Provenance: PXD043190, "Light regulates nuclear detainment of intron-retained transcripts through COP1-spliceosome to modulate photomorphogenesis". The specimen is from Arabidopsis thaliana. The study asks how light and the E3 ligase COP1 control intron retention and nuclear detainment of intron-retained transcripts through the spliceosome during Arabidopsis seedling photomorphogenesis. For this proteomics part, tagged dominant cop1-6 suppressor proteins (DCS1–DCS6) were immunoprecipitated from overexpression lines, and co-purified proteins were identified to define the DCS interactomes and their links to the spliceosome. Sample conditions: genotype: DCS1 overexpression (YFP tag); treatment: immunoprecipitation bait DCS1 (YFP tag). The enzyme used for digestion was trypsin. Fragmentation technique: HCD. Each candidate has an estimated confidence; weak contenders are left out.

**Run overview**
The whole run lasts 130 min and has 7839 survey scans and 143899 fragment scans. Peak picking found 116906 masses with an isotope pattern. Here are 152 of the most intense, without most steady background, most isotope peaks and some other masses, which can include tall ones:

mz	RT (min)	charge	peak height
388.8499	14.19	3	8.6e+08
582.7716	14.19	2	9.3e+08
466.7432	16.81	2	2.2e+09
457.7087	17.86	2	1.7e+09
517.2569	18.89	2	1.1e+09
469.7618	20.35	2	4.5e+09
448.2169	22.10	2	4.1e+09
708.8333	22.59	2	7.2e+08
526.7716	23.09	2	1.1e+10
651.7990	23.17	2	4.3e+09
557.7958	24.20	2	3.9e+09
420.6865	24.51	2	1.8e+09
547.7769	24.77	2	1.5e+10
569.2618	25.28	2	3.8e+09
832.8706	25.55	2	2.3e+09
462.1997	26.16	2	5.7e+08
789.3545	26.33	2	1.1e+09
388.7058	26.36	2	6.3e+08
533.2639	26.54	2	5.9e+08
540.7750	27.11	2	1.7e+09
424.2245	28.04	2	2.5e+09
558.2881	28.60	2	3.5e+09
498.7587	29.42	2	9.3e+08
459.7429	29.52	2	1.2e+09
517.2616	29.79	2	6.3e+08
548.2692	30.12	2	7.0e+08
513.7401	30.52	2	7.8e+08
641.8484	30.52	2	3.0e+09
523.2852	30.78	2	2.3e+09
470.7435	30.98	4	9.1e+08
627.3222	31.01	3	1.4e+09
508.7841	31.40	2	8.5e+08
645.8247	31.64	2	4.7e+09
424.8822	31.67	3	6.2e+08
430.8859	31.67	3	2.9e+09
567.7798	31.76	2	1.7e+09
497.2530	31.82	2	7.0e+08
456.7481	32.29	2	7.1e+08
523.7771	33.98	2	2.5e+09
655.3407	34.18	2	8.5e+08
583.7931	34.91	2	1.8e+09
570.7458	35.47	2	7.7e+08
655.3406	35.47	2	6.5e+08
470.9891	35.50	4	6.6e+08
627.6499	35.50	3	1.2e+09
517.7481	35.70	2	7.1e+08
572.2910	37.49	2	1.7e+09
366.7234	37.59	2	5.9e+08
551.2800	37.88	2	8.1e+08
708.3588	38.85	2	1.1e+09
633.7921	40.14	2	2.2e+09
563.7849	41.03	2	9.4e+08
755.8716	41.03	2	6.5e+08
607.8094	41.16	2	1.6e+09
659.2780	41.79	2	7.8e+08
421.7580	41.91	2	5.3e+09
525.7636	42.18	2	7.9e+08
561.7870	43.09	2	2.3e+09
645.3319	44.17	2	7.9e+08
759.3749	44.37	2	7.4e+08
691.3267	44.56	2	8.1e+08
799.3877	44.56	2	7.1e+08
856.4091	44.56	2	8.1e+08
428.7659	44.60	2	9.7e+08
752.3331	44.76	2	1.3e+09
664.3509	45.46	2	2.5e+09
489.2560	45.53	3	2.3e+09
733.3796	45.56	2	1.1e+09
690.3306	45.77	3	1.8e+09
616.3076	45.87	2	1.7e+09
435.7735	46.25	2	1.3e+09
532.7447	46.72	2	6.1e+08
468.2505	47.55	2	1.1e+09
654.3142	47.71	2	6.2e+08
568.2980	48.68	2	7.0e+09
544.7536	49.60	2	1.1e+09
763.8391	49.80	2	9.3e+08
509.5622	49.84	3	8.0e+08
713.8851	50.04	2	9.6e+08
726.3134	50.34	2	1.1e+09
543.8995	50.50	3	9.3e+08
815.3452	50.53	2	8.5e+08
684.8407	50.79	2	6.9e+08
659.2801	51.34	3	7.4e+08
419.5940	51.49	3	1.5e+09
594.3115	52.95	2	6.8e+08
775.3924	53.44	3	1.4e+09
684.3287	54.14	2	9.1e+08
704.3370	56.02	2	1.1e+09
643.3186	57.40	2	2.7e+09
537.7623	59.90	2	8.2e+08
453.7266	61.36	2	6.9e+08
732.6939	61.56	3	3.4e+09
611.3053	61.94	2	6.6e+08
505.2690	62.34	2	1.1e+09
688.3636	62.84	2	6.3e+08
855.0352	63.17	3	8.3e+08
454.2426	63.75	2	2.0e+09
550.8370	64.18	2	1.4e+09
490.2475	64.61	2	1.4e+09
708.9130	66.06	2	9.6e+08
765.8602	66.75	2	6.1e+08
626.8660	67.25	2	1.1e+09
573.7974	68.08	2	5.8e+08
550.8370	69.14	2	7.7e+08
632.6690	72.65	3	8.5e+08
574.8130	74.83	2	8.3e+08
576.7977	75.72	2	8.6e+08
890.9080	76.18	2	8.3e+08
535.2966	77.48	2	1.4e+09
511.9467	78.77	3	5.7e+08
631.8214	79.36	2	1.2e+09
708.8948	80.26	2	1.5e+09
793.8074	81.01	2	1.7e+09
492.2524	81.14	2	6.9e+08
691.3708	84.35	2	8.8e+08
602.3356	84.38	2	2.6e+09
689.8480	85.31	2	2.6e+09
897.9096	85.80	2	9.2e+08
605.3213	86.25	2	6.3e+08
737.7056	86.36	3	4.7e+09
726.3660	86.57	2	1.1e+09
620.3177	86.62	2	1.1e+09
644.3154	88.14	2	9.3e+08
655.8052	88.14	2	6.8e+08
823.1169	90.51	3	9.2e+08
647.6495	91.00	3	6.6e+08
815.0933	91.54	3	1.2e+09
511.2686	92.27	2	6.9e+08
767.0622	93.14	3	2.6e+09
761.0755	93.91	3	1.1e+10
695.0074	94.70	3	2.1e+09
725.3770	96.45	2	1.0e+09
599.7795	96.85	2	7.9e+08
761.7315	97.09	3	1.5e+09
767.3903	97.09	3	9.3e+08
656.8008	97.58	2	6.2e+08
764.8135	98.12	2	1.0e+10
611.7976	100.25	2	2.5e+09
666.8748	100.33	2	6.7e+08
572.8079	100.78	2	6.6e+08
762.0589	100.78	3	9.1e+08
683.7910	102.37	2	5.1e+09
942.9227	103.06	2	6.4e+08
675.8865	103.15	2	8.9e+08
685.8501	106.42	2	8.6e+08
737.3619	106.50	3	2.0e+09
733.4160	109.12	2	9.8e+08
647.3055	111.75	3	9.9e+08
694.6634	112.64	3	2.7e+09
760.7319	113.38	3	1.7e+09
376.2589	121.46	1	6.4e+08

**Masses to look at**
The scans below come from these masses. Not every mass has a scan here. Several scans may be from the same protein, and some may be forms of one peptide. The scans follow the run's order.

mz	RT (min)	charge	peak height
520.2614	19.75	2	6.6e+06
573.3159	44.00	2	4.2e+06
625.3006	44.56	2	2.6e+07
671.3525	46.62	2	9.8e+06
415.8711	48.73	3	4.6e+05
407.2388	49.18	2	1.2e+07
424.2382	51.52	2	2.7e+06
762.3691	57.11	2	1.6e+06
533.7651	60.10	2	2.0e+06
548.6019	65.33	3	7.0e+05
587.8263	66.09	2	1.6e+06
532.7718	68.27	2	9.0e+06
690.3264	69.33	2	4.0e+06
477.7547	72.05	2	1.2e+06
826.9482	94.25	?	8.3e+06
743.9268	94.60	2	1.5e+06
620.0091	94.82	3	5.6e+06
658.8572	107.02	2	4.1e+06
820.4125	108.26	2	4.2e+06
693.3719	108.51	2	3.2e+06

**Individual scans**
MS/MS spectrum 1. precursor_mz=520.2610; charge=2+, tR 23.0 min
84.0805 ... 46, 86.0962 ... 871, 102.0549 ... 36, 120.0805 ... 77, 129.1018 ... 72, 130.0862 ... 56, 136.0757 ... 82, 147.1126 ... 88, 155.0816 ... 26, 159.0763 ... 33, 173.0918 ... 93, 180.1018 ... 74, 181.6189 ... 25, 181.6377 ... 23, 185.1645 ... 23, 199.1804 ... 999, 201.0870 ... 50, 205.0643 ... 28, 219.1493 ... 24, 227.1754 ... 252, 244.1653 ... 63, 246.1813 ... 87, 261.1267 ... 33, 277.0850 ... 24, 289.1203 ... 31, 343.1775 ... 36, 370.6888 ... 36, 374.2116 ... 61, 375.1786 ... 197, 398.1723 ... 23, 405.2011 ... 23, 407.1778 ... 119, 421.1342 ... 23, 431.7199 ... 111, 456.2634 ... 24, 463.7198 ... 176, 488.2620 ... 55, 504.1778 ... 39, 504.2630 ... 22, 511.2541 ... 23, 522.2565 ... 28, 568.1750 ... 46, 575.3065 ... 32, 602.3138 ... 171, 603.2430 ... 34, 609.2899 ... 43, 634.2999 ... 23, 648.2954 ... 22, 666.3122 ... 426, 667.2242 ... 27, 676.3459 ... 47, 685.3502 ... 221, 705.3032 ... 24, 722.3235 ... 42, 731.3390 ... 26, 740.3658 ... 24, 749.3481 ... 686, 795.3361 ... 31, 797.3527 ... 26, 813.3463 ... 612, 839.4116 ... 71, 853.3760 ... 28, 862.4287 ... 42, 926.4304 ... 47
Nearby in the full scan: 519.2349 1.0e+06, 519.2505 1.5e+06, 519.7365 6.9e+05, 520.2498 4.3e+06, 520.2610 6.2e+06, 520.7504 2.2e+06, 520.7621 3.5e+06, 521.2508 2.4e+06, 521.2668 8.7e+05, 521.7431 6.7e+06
Matched peaks: 147.11 y1 +K; 246.18 y2 +V; 522.26 y4 +M[+15.9949]E; 609.29 y5 +S; 666.31 y6 +G; 813.35 y7 +M[+15.9949]; 407.18 y7(2+); 926.43 y8 +I; 463.72 y8(2+); 227.18 b2 +LI; 374.21 b3 +M[+15.9949]; 129.10 y1-H2O; 130.09 y1-NH3; 602.31 y6-CH4SO; 648.30 y6-H2O; 749.35 y7-CH4SO; 795.34 y7-H2O; 375.18 y7-CH4SO(2+); 398.17 y7-H2O(2+); 862.43 y8-CH4SO; 431.72 y8-CH4SO(2+); 199.18 a2; 488.26 precursor-CH4SO(2+); 511.25 precursor-H2O(2+); 205.06 internal M[+15.9949]G; 261.13 internal IM[+15.9949]; 277.09 internal M[+15.9949]E; 84.08 imm. K-NH3; 86.10 imm. L/I; 102.05 imm. E
Sequence: LIM[+15.9949]GSM[+15.9949]EVK 99%
Protein: Exportin-2 (CAS, Q9ZPY7)

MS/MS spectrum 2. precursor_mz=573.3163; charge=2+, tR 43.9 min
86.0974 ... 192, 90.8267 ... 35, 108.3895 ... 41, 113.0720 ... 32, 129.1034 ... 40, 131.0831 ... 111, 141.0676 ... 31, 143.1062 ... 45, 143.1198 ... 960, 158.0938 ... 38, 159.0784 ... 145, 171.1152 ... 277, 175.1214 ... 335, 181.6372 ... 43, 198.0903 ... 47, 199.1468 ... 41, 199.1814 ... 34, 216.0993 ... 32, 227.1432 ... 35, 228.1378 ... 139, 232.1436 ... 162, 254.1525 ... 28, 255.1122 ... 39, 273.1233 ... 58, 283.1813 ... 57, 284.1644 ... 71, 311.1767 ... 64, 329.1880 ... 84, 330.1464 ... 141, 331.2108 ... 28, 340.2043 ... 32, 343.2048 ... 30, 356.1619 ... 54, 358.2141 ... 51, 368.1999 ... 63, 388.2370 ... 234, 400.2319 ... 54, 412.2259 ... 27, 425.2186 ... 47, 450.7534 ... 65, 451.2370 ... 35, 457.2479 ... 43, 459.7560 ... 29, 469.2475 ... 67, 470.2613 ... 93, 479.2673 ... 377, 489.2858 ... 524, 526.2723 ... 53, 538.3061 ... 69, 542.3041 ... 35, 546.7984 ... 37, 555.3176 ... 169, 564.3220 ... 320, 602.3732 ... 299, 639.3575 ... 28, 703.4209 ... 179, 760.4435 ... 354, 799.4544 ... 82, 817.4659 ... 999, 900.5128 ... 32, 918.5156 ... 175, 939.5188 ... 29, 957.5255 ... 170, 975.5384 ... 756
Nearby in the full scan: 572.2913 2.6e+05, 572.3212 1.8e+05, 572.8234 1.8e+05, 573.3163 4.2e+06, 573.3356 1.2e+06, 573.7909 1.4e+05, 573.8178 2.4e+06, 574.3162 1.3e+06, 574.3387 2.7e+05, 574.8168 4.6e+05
Matched peaks: 175.12 y1 +R; 817.47 y8; 918.52 y9 +T; 459.76 y9(2+); 975.54 y10 +G; 171.12 b2 +VA; 228.14 b3 +G; 329.19 b4 +T; 158.09 y1-NH3; 799.45 y8-H2O; 400.23 y8-H2O(2+); 900.51 y9-H2O; 450.75 y9-H2O(2+); 957.53 y10-H2O; 479.27 y10-H2O(2+); 311.18 b4-H2O; 469.25 b6-H2O; 143.12 a2; 564.32 precursor-H2O(2+); 131.08 internal GT-CO; 141.07 internal GT-H2O; 159.08 internal GT; 358.21 internal SAKA
Sequence: VAGTSAKASTPR 55%
Protein: non-specific serine/threonine protein kinase (AN1_LOCUS16721, A0A654FKB1), if the peptide is right

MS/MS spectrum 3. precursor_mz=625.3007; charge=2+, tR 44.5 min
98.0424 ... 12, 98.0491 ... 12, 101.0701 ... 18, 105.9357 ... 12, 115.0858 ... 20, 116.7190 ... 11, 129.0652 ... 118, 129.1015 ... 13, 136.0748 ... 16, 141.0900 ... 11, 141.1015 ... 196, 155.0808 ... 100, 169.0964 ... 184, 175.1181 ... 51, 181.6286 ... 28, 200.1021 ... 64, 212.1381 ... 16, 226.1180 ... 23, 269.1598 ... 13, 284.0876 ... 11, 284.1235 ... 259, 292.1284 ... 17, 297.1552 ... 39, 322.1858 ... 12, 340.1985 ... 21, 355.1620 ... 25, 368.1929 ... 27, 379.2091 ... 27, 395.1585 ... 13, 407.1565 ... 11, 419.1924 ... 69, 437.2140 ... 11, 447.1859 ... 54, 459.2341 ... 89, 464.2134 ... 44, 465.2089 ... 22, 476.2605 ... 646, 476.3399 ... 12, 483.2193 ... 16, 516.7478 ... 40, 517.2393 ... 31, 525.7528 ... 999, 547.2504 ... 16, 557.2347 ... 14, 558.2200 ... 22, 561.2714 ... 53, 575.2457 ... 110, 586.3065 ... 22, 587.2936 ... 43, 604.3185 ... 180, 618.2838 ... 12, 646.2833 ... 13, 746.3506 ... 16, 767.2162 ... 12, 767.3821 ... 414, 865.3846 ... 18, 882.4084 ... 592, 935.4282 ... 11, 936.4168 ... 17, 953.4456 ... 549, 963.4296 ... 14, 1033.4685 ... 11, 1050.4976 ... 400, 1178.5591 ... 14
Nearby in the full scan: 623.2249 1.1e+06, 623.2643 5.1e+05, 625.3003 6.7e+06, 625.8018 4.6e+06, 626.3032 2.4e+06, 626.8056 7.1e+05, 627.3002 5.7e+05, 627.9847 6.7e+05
Matched peaks: 175.12 y1 +R; 322.19 y2 +F; 379.21 y3 +G; 476.26 y4 +P; 604.32 y5 +Q; 767.38 y6 +Y; 882.41 y7 +D; 953.45 y8 +A; 1050.50 y9 +P; 525.75 y9(2+); 561.27 y10(2+) +A; 1178.56 y11 +G; 129.07 b2 +AG; 200.10 b3 +A; 297.16 b4 +P; 368.19 b5 +A; 483.22 b6 +D; 646.28 b7 +Y; 459.23 y4-NH3; 587.29 y5-NH3; 865.38 y7-NH3; 935.43 y8-H2O; 936.42 y8-NH3; 1033.47 y9-NH3; 516.75 y9-H2O(2+); 517.24 y9-NH3(2+); 465.21 b6-H2O; 101.07 a2; 269.16 a4; 340.20 a5; 618.28 a7; 141.10 internal AP-CO; 155.08 internal PG; 169.10 internal AP; 226.12 internal QP; 284.12 internal PAD; 292.13 internal YQ; 355.16 internal APAD; 407.16 internal DYQ; 447.19 internal PADY; 575.25 internal PADYQ; 136.07 imm. Y
Sequence: AGAPADYQPGFR 99%
Protein: Small ribosomal subunit protein eS10y (RPS10B, Q9FFS8)

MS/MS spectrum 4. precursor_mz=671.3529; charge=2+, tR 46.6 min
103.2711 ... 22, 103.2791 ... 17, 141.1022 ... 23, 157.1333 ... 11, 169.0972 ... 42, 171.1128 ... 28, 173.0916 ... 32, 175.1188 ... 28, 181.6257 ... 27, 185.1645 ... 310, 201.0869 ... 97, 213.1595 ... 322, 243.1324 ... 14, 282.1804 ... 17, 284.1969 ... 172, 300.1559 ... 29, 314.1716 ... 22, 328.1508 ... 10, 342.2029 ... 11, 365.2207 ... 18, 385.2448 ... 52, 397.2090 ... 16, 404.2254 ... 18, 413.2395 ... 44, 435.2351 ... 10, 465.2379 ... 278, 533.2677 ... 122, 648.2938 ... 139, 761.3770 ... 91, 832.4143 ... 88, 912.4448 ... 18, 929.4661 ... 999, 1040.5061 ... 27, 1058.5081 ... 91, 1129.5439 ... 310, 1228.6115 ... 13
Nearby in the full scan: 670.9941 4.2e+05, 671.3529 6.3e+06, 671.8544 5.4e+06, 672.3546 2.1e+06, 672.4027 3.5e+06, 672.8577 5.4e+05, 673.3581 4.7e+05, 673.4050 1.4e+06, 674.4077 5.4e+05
Matched peaks: 175.12 y1 +R; 404.23 y3 +QT; 533.27 y4 +E; 648.29 y5 +D; 761.38 y6 +I; 832.41 y7 +A; 929.47 y8 +P; 465.24 y8(2+); 1058.51 y9 +E; 1129.54 y10 +A; 1228.61 y11 +V; 213.16 b2 +LV; 284.20 b3 +A; 413.24 b4 +E; 912.44 y8-NH3; 1040.51 y9-H2O; 185.16 a2; 385.24 a4; 141.10 internal PA-CO; 169.10 internal PA; 171.11 internal VA; 173.09 internal AE-CO; 201.09 internal AE; 282.18 internal PAI; 300.16 internal VAE; 397.21 internal VAEP
Sequence: LVAEPAIDEQTR 99%
Protein: Exportin-2 (CAS, Q9ZPY7)

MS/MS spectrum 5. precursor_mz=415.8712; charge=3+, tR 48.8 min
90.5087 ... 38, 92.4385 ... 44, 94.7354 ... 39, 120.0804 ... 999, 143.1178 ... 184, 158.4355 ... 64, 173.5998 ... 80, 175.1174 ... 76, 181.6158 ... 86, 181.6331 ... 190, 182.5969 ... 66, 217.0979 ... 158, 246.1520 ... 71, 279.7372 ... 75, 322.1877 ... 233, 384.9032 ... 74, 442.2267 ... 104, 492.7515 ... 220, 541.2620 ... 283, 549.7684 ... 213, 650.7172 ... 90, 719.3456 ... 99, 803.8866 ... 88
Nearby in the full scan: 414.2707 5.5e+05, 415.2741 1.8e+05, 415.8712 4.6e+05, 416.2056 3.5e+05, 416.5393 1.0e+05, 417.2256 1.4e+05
Matched peaks: 175.12 y1 +R; 322.19 y2 +F; 442.23 y6(2+); 492.75 y7(2+) +T; 549.77 y8(2+) +N; 719.35 y5-NH3; 541.26 y8-NH3(2+); 120.08 imm. F
Sequence: FNTFREEFR 95%
Protein: PRA1 family protein A1 (PRA1A1, Q9LZM7)

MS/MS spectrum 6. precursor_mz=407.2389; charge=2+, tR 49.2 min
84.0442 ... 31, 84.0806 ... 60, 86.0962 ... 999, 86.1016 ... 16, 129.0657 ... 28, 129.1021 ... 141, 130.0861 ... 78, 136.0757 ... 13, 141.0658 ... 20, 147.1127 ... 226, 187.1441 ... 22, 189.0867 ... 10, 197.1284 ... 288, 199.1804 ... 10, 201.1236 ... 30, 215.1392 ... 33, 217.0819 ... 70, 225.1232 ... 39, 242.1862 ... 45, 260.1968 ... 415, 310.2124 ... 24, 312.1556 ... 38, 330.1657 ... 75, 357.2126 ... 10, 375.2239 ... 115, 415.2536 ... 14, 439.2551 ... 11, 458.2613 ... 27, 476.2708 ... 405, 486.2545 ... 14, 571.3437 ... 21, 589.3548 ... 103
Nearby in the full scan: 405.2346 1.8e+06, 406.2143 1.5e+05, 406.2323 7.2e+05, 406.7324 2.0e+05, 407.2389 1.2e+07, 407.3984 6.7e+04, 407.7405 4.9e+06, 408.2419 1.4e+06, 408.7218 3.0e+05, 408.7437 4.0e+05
Matched peaks: 147.11 y1 +K; 260.20 y2 +I; 476.27 y4 +SE; 589.35 y5 +I; 225.12 b2 +[-17.0265]-QL; 129.10 y1-H2O; 130.09 y1-NH3; 242.19 y2-H2O; 458.26 y4-H2O; 571.34 y5-H2O; 84.04 a1; 197.13 a2; 310.21 a3; 189.09 internal SE-CO; 201.12 internal IS; 217.08 internal SE; 312.16 internal ISE-H2O; 330.17 internal ISE; 84.08 imm. K-NH3; 86.10 imm. L/I
Sequence: [-17.0265]-QLISEIK 35% or [-17.0265]-QILSELK 35%
I/L variants: identical fragment masses.
Protein: Protein kinase superfamily protein (MXC9.5, Q9FMQ2), if the peptide is right

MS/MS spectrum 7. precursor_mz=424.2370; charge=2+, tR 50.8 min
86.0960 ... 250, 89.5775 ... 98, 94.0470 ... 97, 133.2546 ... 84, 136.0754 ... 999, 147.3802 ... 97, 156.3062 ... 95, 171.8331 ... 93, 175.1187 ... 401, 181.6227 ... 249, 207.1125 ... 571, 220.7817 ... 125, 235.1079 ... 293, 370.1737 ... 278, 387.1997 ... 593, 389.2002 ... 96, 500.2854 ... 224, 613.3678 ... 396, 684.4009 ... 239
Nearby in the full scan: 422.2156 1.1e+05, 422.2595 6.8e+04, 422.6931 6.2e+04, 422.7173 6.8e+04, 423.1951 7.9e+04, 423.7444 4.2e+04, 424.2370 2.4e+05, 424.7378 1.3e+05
Matched peaks: 175.12 y1 +R; 387.20 y3 +PD; 500.29 y4 +I; 613.37 y5 +L; 684.40 y6 +A; 235.11 b2 +YA; 370.17 y3-NH3; 207.11 a2; 86.10 imm. L/I; 136.08 imm. Y
Sequence: YALIPDR 99%
Protein: E3 ubiquitin-protein ligase RGLG4 (RGLG4, Q9SAL0)

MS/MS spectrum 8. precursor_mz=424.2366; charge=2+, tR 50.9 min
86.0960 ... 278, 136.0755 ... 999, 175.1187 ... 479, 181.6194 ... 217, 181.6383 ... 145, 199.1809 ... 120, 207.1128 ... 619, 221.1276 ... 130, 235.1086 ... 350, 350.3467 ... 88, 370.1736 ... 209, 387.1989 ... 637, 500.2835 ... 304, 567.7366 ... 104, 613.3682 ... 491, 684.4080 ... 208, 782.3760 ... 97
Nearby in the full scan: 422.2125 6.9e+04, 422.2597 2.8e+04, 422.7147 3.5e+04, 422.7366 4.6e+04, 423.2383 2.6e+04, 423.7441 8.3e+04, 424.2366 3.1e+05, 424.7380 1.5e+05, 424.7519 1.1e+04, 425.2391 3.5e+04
The same precursor as scan 7 and at about the same time. Shared peaks include that scan's b2, y1, y3, y4, y5 and y6.
Matched peaks: 175.12 y1 +R; 387.20 y3 +PD; 500.28 y4 +I; 613.37 y5 +L; 684.41 y6 +A; 235.11 b2 +YA; 370.17 y3-NH3; 207.11 a2; 86.10 imm. L/I; 136.08 imm. Y
Sequence: YALIPDR 99%
Protein: E3 ubiquitin-protein ligase RGLG4 (RGLG4, Q9SAL0)

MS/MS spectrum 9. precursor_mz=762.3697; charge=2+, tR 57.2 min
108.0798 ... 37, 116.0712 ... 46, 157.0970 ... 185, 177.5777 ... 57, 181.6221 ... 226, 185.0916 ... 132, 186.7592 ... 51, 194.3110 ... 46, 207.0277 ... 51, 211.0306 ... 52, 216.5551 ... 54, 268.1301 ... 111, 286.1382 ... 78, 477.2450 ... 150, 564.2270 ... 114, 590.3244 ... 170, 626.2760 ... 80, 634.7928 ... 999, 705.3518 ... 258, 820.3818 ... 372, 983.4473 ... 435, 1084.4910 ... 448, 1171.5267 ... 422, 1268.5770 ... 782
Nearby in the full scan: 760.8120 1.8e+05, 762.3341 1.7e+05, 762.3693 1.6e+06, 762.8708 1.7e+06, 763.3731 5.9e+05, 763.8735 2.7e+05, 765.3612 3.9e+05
Matched peaks: 477.25 y4; 590.32 y5 +I; 705.35 y6 +D; 820.38 y7 +D; 983.45 y8 +Y; 1084.49 y9 +T; 1171.53 y10 +S; 1268.58 y11 +P; 634.79 y11(2+); 157.10 b2 +VG; 626.28 y11-NH3(2+); 185.09 internal PS; 268.13 internal PST-H2O; 286.14 internal PST; 564.23 internal PSTYD
Sequence: VGVPSTYDDISQSR 99%
Protein: Ethylene-insensitive protein 2 (EIN2, Q9S814)

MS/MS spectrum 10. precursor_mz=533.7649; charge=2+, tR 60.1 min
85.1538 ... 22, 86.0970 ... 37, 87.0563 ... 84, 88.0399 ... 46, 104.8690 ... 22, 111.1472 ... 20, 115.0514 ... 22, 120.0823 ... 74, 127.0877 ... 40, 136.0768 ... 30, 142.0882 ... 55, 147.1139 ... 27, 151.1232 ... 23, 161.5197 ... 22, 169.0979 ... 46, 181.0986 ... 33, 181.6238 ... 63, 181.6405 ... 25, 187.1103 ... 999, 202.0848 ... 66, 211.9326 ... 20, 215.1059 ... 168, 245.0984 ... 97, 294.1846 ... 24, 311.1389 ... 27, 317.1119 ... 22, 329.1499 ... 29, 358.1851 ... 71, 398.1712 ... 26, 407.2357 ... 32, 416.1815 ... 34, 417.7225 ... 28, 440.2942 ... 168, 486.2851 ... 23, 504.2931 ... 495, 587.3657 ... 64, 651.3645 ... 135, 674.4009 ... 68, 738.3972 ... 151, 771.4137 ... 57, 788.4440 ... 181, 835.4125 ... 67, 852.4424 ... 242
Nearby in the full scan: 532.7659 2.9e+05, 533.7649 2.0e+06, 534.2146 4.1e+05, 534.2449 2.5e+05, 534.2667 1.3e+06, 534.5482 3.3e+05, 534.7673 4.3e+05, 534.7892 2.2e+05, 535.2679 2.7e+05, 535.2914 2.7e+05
Matched peaks: 147.11 y1 +K; 407.24 y3 +M[+15.9949]L; 504.29 y4 +P; 651.36 y5 +F; 738.40 y6 +S; 852.44 y7 +N; 215.11 b2 +DV; 329.15 b3 +N; 416.18 b4 +S; 440.29 y4-CH4SO; 486.29 y4-H2O; 587.37 y5-CH4SO; 674.40 y6-CH4SO; 788.44 y7-CH4SO; 835.41 y7-NH3; 417.72 y7-H2O(2+); 311.14 b3-H2O; 398.17 b4-H2O; 88.04 a1; 187.11 a2; 202.08 internal NS; 245.10 internal PM[+15.9949]; 358.19 internal PM[+15.9949]L; 86.10 imm. L/I; 87.06 imm. N; 120.08 imm. F
Sequence: DVNSFPM[+15.9949]LK 99%
Protein: Exportin-2 (CAS, Q9ZPY7)

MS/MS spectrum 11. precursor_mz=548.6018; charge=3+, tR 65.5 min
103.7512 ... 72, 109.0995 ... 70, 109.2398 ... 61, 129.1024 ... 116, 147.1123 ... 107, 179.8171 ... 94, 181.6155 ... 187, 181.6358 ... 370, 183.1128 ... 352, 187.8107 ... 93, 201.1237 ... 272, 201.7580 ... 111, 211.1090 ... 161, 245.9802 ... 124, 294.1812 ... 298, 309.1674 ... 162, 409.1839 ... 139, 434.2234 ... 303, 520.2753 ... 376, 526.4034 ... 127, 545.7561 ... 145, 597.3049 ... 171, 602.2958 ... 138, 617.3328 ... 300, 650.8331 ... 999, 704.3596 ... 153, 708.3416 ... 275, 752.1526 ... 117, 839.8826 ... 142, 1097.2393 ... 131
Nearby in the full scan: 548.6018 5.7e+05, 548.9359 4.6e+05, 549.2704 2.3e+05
Matched peaks: 147.11 y1 +K; 294.18 y2 +F; 520.28 y4 +PE; 617.33 y5 +P; 309.17 y5(2+); 704.36 y6 +S; 545.76 y9(2+) +RDD; 602.30 y10(2+) +L; 650.83 y11(2+) +P; 434.22 y11(3+); 708.34 y12(2+) +D; 129.10 y1-H2O; 211.11 b2-H2O; 201.12 a2
Sequence: EVDPLRDDSPPEFK 99%
Protein: At1g75700 (At1g75510, Q9LQZ4)

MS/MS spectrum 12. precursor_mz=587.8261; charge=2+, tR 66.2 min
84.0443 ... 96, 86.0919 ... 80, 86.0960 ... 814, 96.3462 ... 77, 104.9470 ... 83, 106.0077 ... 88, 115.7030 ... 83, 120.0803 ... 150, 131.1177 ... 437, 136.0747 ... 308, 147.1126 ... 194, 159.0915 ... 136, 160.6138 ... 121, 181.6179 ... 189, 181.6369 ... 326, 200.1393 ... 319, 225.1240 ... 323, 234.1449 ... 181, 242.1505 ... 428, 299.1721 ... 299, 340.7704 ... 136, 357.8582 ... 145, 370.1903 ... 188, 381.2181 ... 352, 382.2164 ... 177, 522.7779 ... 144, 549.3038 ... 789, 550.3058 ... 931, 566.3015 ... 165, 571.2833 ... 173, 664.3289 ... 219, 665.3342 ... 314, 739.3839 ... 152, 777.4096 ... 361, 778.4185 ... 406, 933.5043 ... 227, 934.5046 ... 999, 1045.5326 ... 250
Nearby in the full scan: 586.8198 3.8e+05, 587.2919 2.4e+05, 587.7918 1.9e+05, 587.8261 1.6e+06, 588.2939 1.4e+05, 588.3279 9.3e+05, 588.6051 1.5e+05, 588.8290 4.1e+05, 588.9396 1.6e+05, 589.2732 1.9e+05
Matched peaks: 147.11 y1 +K; 234.14 y2 +S; 381.22 y3 +F; 549.30 y5 +PA; 664.33 y6 +D; 777.41 y7 +I; 933.50 y9 +GV; 242.15 b2 +LQ; 299.17 b3 +G; 522.78 y10-NH3(2+); 225.12 b2-NH3; 84.04 imm. Q-NH3; 86.10 imm. L/I; 120.08 imm. F
Sequence: LQGVIDPAFSK 99%
Protein: Ethylene-insensitive protein 2 (EIN2, Q9S814)

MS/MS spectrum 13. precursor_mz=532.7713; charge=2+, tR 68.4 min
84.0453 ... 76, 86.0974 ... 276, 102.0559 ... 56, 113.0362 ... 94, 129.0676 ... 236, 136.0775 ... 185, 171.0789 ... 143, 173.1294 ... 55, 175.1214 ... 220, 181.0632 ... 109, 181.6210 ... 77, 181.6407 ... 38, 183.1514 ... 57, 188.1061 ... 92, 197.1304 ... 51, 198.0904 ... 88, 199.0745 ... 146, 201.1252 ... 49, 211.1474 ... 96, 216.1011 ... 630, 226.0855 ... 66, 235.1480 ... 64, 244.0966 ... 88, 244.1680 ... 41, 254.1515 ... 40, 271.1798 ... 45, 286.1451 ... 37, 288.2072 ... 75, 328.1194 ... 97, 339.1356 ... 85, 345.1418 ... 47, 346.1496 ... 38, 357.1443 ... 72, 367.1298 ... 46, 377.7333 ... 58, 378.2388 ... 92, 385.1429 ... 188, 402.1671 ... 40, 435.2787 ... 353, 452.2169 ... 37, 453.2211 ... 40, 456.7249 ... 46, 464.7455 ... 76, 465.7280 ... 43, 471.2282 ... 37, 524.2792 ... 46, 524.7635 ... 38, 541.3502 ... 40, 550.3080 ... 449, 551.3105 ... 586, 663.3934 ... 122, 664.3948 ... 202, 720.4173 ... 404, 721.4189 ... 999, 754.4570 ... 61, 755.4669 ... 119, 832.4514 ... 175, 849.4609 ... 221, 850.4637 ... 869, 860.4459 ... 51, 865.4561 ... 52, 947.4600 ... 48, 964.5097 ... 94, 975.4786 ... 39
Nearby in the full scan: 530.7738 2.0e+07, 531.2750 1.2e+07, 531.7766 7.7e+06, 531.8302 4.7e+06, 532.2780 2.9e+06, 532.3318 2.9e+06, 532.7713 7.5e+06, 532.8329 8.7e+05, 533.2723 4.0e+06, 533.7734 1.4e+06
Matched peaks: 175.12 y1 +R; 288.21 y2 +L; 435.28 y3 +F; 550.31 y4 +D; 663.39 y5 +I; 720.42 y6 +G; 849.46 y7 +E; 216.10 b2 +TN; 345.14 b3 +E; 402.17 b4 +G; 271.18 y2-NH3; 198.09 b2-H2O; 199.07 b2-NH3; 328.12 b3-NH3; 385.14 b4-NH3; 188.11 a2; 286.15 internal GID; 84.05 imm. E-H2O; 86.10 imm. L/I; 102.06 imm. E
Sequence: TNEGIDFLR 99%
Protein: Small ribosomal subunit protein eS10y (RPS10B, Q9FFS8)

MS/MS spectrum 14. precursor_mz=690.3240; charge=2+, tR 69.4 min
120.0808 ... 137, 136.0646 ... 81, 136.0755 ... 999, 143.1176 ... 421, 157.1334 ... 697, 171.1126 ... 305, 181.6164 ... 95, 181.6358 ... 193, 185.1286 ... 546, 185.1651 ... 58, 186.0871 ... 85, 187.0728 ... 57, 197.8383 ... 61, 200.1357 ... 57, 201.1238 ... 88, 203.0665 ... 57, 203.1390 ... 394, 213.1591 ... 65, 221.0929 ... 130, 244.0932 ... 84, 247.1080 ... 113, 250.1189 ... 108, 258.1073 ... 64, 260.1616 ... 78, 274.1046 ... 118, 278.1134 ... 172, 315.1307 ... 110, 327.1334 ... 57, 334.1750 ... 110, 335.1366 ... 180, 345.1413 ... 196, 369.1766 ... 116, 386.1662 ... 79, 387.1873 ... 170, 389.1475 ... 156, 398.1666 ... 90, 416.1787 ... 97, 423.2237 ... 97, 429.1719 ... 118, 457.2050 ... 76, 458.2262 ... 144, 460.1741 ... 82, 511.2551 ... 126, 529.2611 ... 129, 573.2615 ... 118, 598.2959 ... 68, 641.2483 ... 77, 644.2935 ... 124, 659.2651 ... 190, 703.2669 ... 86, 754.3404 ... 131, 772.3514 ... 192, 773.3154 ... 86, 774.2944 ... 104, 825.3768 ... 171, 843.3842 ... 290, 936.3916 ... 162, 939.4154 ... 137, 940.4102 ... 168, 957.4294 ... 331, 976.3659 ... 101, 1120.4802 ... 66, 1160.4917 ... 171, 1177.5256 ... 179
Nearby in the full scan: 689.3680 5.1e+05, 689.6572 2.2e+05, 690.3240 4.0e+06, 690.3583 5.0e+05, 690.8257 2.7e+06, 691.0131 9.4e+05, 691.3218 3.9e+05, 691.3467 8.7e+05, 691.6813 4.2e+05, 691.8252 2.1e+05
Matched peaks: 203.14 y2 +LA; 260.16 y3 +G; 423.22 y4 +Y; 185.13 b2 +AL; 387.19 b4 +SD; 458.23 b5 +A; 529.26 b6 +A; 644.29 b7 +D; 772.35 b8 +Q; 843.38 b9 +A; 957.43 b10 +N; 1120.48 b11 +Y; 1177.53 b12 +G; 369.18 b4-H2O; 511.26 b6-H2O; 754.34 b8-H2O; 825.38 b9-H2O; 939.42 b10-H2O; 940.41 b10-NH3; 1160.49 b12-NH3; 157.13 a2; 143.12 internal GL-CO; 171.11 internal GL; 186.09 internal AN; 187.07 internal DA; 201.12 internal LS; 203.07 internal SD; 221.09 internal YG; 244.09 internal DQ; 250.12 internal NY-CO; 258.11 internal DAA; 274.10 internal SDA; 278.11 internal NY; 315.13 internal ADQ; 334.18 internal YGL; 335.14 internal NYG; 345.14 internal SDAA; 386.17 internal AADQ; 429.17 internal DQAN; 136.08 imm. Y
Sequence: ALSDAADQANYGLA 99%
Protein: Exportin-2 (CAS, Q9ZPY7)

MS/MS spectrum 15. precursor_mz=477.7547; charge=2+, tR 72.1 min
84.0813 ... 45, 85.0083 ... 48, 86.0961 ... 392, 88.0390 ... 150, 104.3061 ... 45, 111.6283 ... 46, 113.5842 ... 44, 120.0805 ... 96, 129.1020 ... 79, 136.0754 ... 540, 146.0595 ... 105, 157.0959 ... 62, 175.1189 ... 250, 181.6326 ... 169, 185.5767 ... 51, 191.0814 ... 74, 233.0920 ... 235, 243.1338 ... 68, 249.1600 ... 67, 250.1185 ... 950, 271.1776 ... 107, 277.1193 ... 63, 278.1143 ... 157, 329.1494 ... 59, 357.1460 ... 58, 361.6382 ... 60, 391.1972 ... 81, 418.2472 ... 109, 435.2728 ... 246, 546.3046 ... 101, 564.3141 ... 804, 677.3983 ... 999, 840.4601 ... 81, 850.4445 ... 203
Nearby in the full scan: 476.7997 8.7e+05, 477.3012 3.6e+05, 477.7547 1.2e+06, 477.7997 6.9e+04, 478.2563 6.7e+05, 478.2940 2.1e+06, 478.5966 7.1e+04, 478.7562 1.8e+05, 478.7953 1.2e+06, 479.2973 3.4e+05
Matched peaks: 175.12 y1 +R; 435.27 y3 +FI; 564.31 y4 +E; 677.40 y5 +I; 840.46 y6 +Y; 278.11 b2 +NY; 391.20 b3 +I; 271.18 y2-NH3; 418.25 y3-NH3; 546.30 y4-H2O; 250.12 a2; 243.13 internal IE; 277.12 internal EF; 86.10 imm. L/I; 120.08 imm. F; 136.08 imm. Y
Sequence: NYIEFIR 99%
Protein: Exportin-2 (CAS, Q9ZPY7)

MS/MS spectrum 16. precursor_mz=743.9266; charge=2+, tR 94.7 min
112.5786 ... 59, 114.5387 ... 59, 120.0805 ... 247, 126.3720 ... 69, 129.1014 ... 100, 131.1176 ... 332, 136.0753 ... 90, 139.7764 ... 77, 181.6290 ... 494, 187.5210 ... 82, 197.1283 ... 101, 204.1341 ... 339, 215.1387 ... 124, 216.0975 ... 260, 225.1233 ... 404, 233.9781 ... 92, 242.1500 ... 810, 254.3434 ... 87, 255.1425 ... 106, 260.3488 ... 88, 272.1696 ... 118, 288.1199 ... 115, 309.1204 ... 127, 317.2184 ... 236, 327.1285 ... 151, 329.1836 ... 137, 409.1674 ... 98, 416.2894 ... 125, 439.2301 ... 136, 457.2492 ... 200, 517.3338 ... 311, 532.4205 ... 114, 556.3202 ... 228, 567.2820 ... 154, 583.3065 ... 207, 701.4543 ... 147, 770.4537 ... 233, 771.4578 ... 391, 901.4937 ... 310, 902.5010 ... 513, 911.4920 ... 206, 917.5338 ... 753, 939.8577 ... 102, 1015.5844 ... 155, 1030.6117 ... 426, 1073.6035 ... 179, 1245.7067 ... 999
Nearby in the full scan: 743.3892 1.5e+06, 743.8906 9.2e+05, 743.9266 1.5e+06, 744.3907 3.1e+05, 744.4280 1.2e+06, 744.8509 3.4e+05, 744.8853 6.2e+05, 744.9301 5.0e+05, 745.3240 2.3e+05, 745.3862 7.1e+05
Matched peaks: 204.13 y2 +GK; 317.22 y3 +I; 416.29 y4 +V; 517.33 y5 +T; 701.45 y7 +AL; 917.53 y9 +SE; 1030.61 y10 +L; 1245.71 y12 +SQ; 242.15 b2 +IQ; 329.18 b3 +S; 129.10 y1-H2O; 225.12 b2-NH3; 439.23 b4-H2O; 197.13 internal LT-H2O; 215.14 internal LT; 216.10 internal QS; 288.12 internal SEA
Sequence: IQSQLSEALTVIGK 99%
Protein: Exportin-2 (CAS, Q9ZPY7)

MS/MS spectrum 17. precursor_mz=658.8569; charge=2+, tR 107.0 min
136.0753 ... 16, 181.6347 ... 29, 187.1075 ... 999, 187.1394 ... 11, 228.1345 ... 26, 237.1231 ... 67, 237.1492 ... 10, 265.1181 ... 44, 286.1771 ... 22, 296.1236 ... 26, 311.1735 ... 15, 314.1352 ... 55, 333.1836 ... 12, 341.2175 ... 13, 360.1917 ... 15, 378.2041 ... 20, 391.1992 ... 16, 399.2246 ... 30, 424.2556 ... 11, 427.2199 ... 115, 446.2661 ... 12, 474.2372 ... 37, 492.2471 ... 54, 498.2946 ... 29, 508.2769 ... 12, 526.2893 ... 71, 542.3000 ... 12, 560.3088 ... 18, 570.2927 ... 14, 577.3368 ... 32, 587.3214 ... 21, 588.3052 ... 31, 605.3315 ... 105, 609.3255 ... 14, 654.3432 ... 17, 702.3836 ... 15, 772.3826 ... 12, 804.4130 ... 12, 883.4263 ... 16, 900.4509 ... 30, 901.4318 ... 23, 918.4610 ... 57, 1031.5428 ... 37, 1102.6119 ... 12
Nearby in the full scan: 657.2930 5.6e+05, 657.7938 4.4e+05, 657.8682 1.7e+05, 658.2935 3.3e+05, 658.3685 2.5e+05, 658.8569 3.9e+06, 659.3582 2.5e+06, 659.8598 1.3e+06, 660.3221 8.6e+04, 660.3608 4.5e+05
Matched peaks: 187.11 y2 +PA; 286.18 y3 +V; 265.12 b2 +TY; 378.20 b3 +L; 492.25 b4 +N; 605.33 b5 +L; 702.38 b6 +P; 918.46 b8 +SE; 1031.54 b9 +I; 360.19 b3-H2O; 474.24 b4-H2O; 587.32 b5-H2O; 588.31 b5-NH3; 772.38 b7-NH3; 900.45 b8-H2O; 901.43 b8-NH3; 237.12 a2; 577.34 a5; 228.13 internal LN; 296.12 internal PSE-H2O; 314.14 internal PSE; 341.22 internal LNL; 391.20 internal YLN; 427.22 internal LPSE; 526.29 internal PSEIV; 136.08 imm. Y
Sequence: TYLNLPSEIVPA 99%
Protein: Small ribosomal subunit protein eS10y (RPS10B, Q9FFS8)

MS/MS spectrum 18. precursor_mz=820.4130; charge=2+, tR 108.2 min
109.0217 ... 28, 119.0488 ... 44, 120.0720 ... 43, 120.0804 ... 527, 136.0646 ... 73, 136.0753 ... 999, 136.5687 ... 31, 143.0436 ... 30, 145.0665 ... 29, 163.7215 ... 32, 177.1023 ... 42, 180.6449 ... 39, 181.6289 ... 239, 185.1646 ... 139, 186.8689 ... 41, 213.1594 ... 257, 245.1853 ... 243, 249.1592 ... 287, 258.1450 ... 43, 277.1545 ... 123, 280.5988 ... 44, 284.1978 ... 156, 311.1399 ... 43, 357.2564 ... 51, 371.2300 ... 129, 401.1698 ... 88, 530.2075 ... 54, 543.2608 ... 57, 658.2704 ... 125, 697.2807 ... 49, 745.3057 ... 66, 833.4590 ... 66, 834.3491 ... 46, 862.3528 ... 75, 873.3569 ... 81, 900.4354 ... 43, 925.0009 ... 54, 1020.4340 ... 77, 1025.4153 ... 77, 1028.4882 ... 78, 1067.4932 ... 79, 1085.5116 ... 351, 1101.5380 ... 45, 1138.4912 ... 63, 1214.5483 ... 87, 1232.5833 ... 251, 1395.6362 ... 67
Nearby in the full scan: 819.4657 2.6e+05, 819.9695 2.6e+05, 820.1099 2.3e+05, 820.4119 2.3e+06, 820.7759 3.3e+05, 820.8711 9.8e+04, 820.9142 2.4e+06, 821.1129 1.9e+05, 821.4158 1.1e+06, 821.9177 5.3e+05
Matched peaks: 245.19 y2 +IL; 213.16 b2 +LV; 284.20 b3 +A; 371.23 b4 +S; 900.44 b9; 1028.49 b10 +Q; 1085.51 b11 +G; 1232.58 b12 +F; 1395.64 b13 +Y; 1067.49 b11-H2O; 185.16 a2; 249.16 internal YI-CO; 258.15 internal VAS; 277.15 internal YI; 311.14 internal FY; 401.17 internal PSTD; 530.21 internal PSTDE; 658.27 internal PSTDEQ; 120.08 imm. F; 136.08 imm. Y
Sequence: LVASPSTDEQGFYIL 99%
Protein: Exportin-2 (CAS, Q9ZPY7)

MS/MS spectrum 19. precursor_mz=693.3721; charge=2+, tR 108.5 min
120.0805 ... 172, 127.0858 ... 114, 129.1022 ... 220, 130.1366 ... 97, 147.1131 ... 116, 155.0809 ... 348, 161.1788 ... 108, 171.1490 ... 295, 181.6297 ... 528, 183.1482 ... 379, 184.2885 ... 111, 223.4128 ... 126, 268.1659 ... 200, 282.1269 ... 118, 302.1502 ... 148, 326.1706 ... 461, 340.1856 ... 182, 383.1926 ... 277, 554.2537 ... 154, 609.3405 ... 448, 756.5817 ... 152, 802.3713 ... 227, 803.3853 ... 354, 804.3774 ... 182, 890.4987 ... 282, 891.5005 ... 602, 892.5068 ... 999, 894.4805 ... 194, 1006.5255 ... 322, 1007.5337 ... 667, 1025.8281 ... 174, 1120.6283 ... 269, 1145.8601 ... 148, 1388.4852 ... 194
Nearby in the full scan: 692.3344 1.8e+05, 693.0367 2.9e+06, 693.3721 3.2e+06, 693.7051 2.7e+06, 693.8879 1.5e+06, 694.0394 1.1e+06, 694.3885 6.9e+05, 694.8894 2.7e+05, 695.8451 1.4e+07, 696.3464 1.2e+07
Matched peaks: no assignments
Sequence: unknown

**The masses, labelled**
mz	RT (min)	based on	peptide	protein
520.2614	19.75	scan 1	LIM[+15.9949]GSM[+15.9949]EVK	CAS
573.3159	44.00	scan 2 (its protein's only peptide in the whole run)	VAGTSAKASTPR (uncertain)	non-specific serine/threonine protein kinase (A0A654FKB1), if the peptide is right (rests on one peptide)
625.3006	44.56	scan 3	AGAPADYQPGFR	RPS10B
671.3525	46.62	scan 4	LVAEPAIDEQTR	CAS
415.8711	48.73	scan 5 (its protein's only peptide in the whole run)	FNTFREEFR	PRA1A1 (rests on one peptide)
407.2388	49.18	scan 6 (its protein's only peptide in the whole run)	[-17.0265]-QLISEIK (only a guess)	MXC9.5, if the peptide is right (rests on one peptide)
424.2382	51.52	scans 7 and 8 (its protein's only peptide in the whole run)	YALIPDR	RGLG4 (rests on one peptide)
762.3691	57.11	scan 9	VGVPSTYDDISQSR	EIN2
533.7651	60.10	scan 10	DVNSFPM[+15.9949]LK	CAS
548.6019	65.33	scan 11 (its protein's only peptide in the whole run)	EVDPLRDDSPPEFK	At1g75700 (Q9LQZ4) (rests on one peptide)
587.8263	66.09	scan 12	LQGVIDPAFSK	EIN2
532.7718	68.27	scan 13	TNEGIDFLR	RPS10B
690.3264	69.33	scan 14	ALSDAADQANYGLA	CAS
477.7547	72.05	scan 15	NYIEFIR	CAS
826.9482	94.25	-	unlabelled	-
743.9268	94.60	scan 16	IQSQLSEALTVIGK	CAS
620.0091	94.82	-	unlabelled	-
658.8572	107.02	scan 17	TYLNLPSEIVPA	RPS10B
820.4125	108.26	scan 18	LVASPSTDEQGFYIL	CAS
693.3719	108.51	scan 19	unlabelled	-

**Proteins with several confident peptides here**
- Scans 1, 4, 10, 14, 15, 16 and 18: 7 peptides of Exportin-2 (CAS, Q9ZPY7). These scans cover residues 32-45, 49-60, 109-122, 372-378, 477-485, 739-753 and 834-842 of its 972 residues.
- Scans 3, 13 and 17: 3 peptides of Small ribosomal subunit protein eS10y (RPS10B, Q9FFS8). These scans cover residues 70-90 and 142-153 of its 180 residues.
- Scans 9 and 12: 2 peptides of Ethylene-insensitive protein 2 (EIN2, Q9S814). These scans cover residues 978-991 and 1168-1178 of its 1294 residues.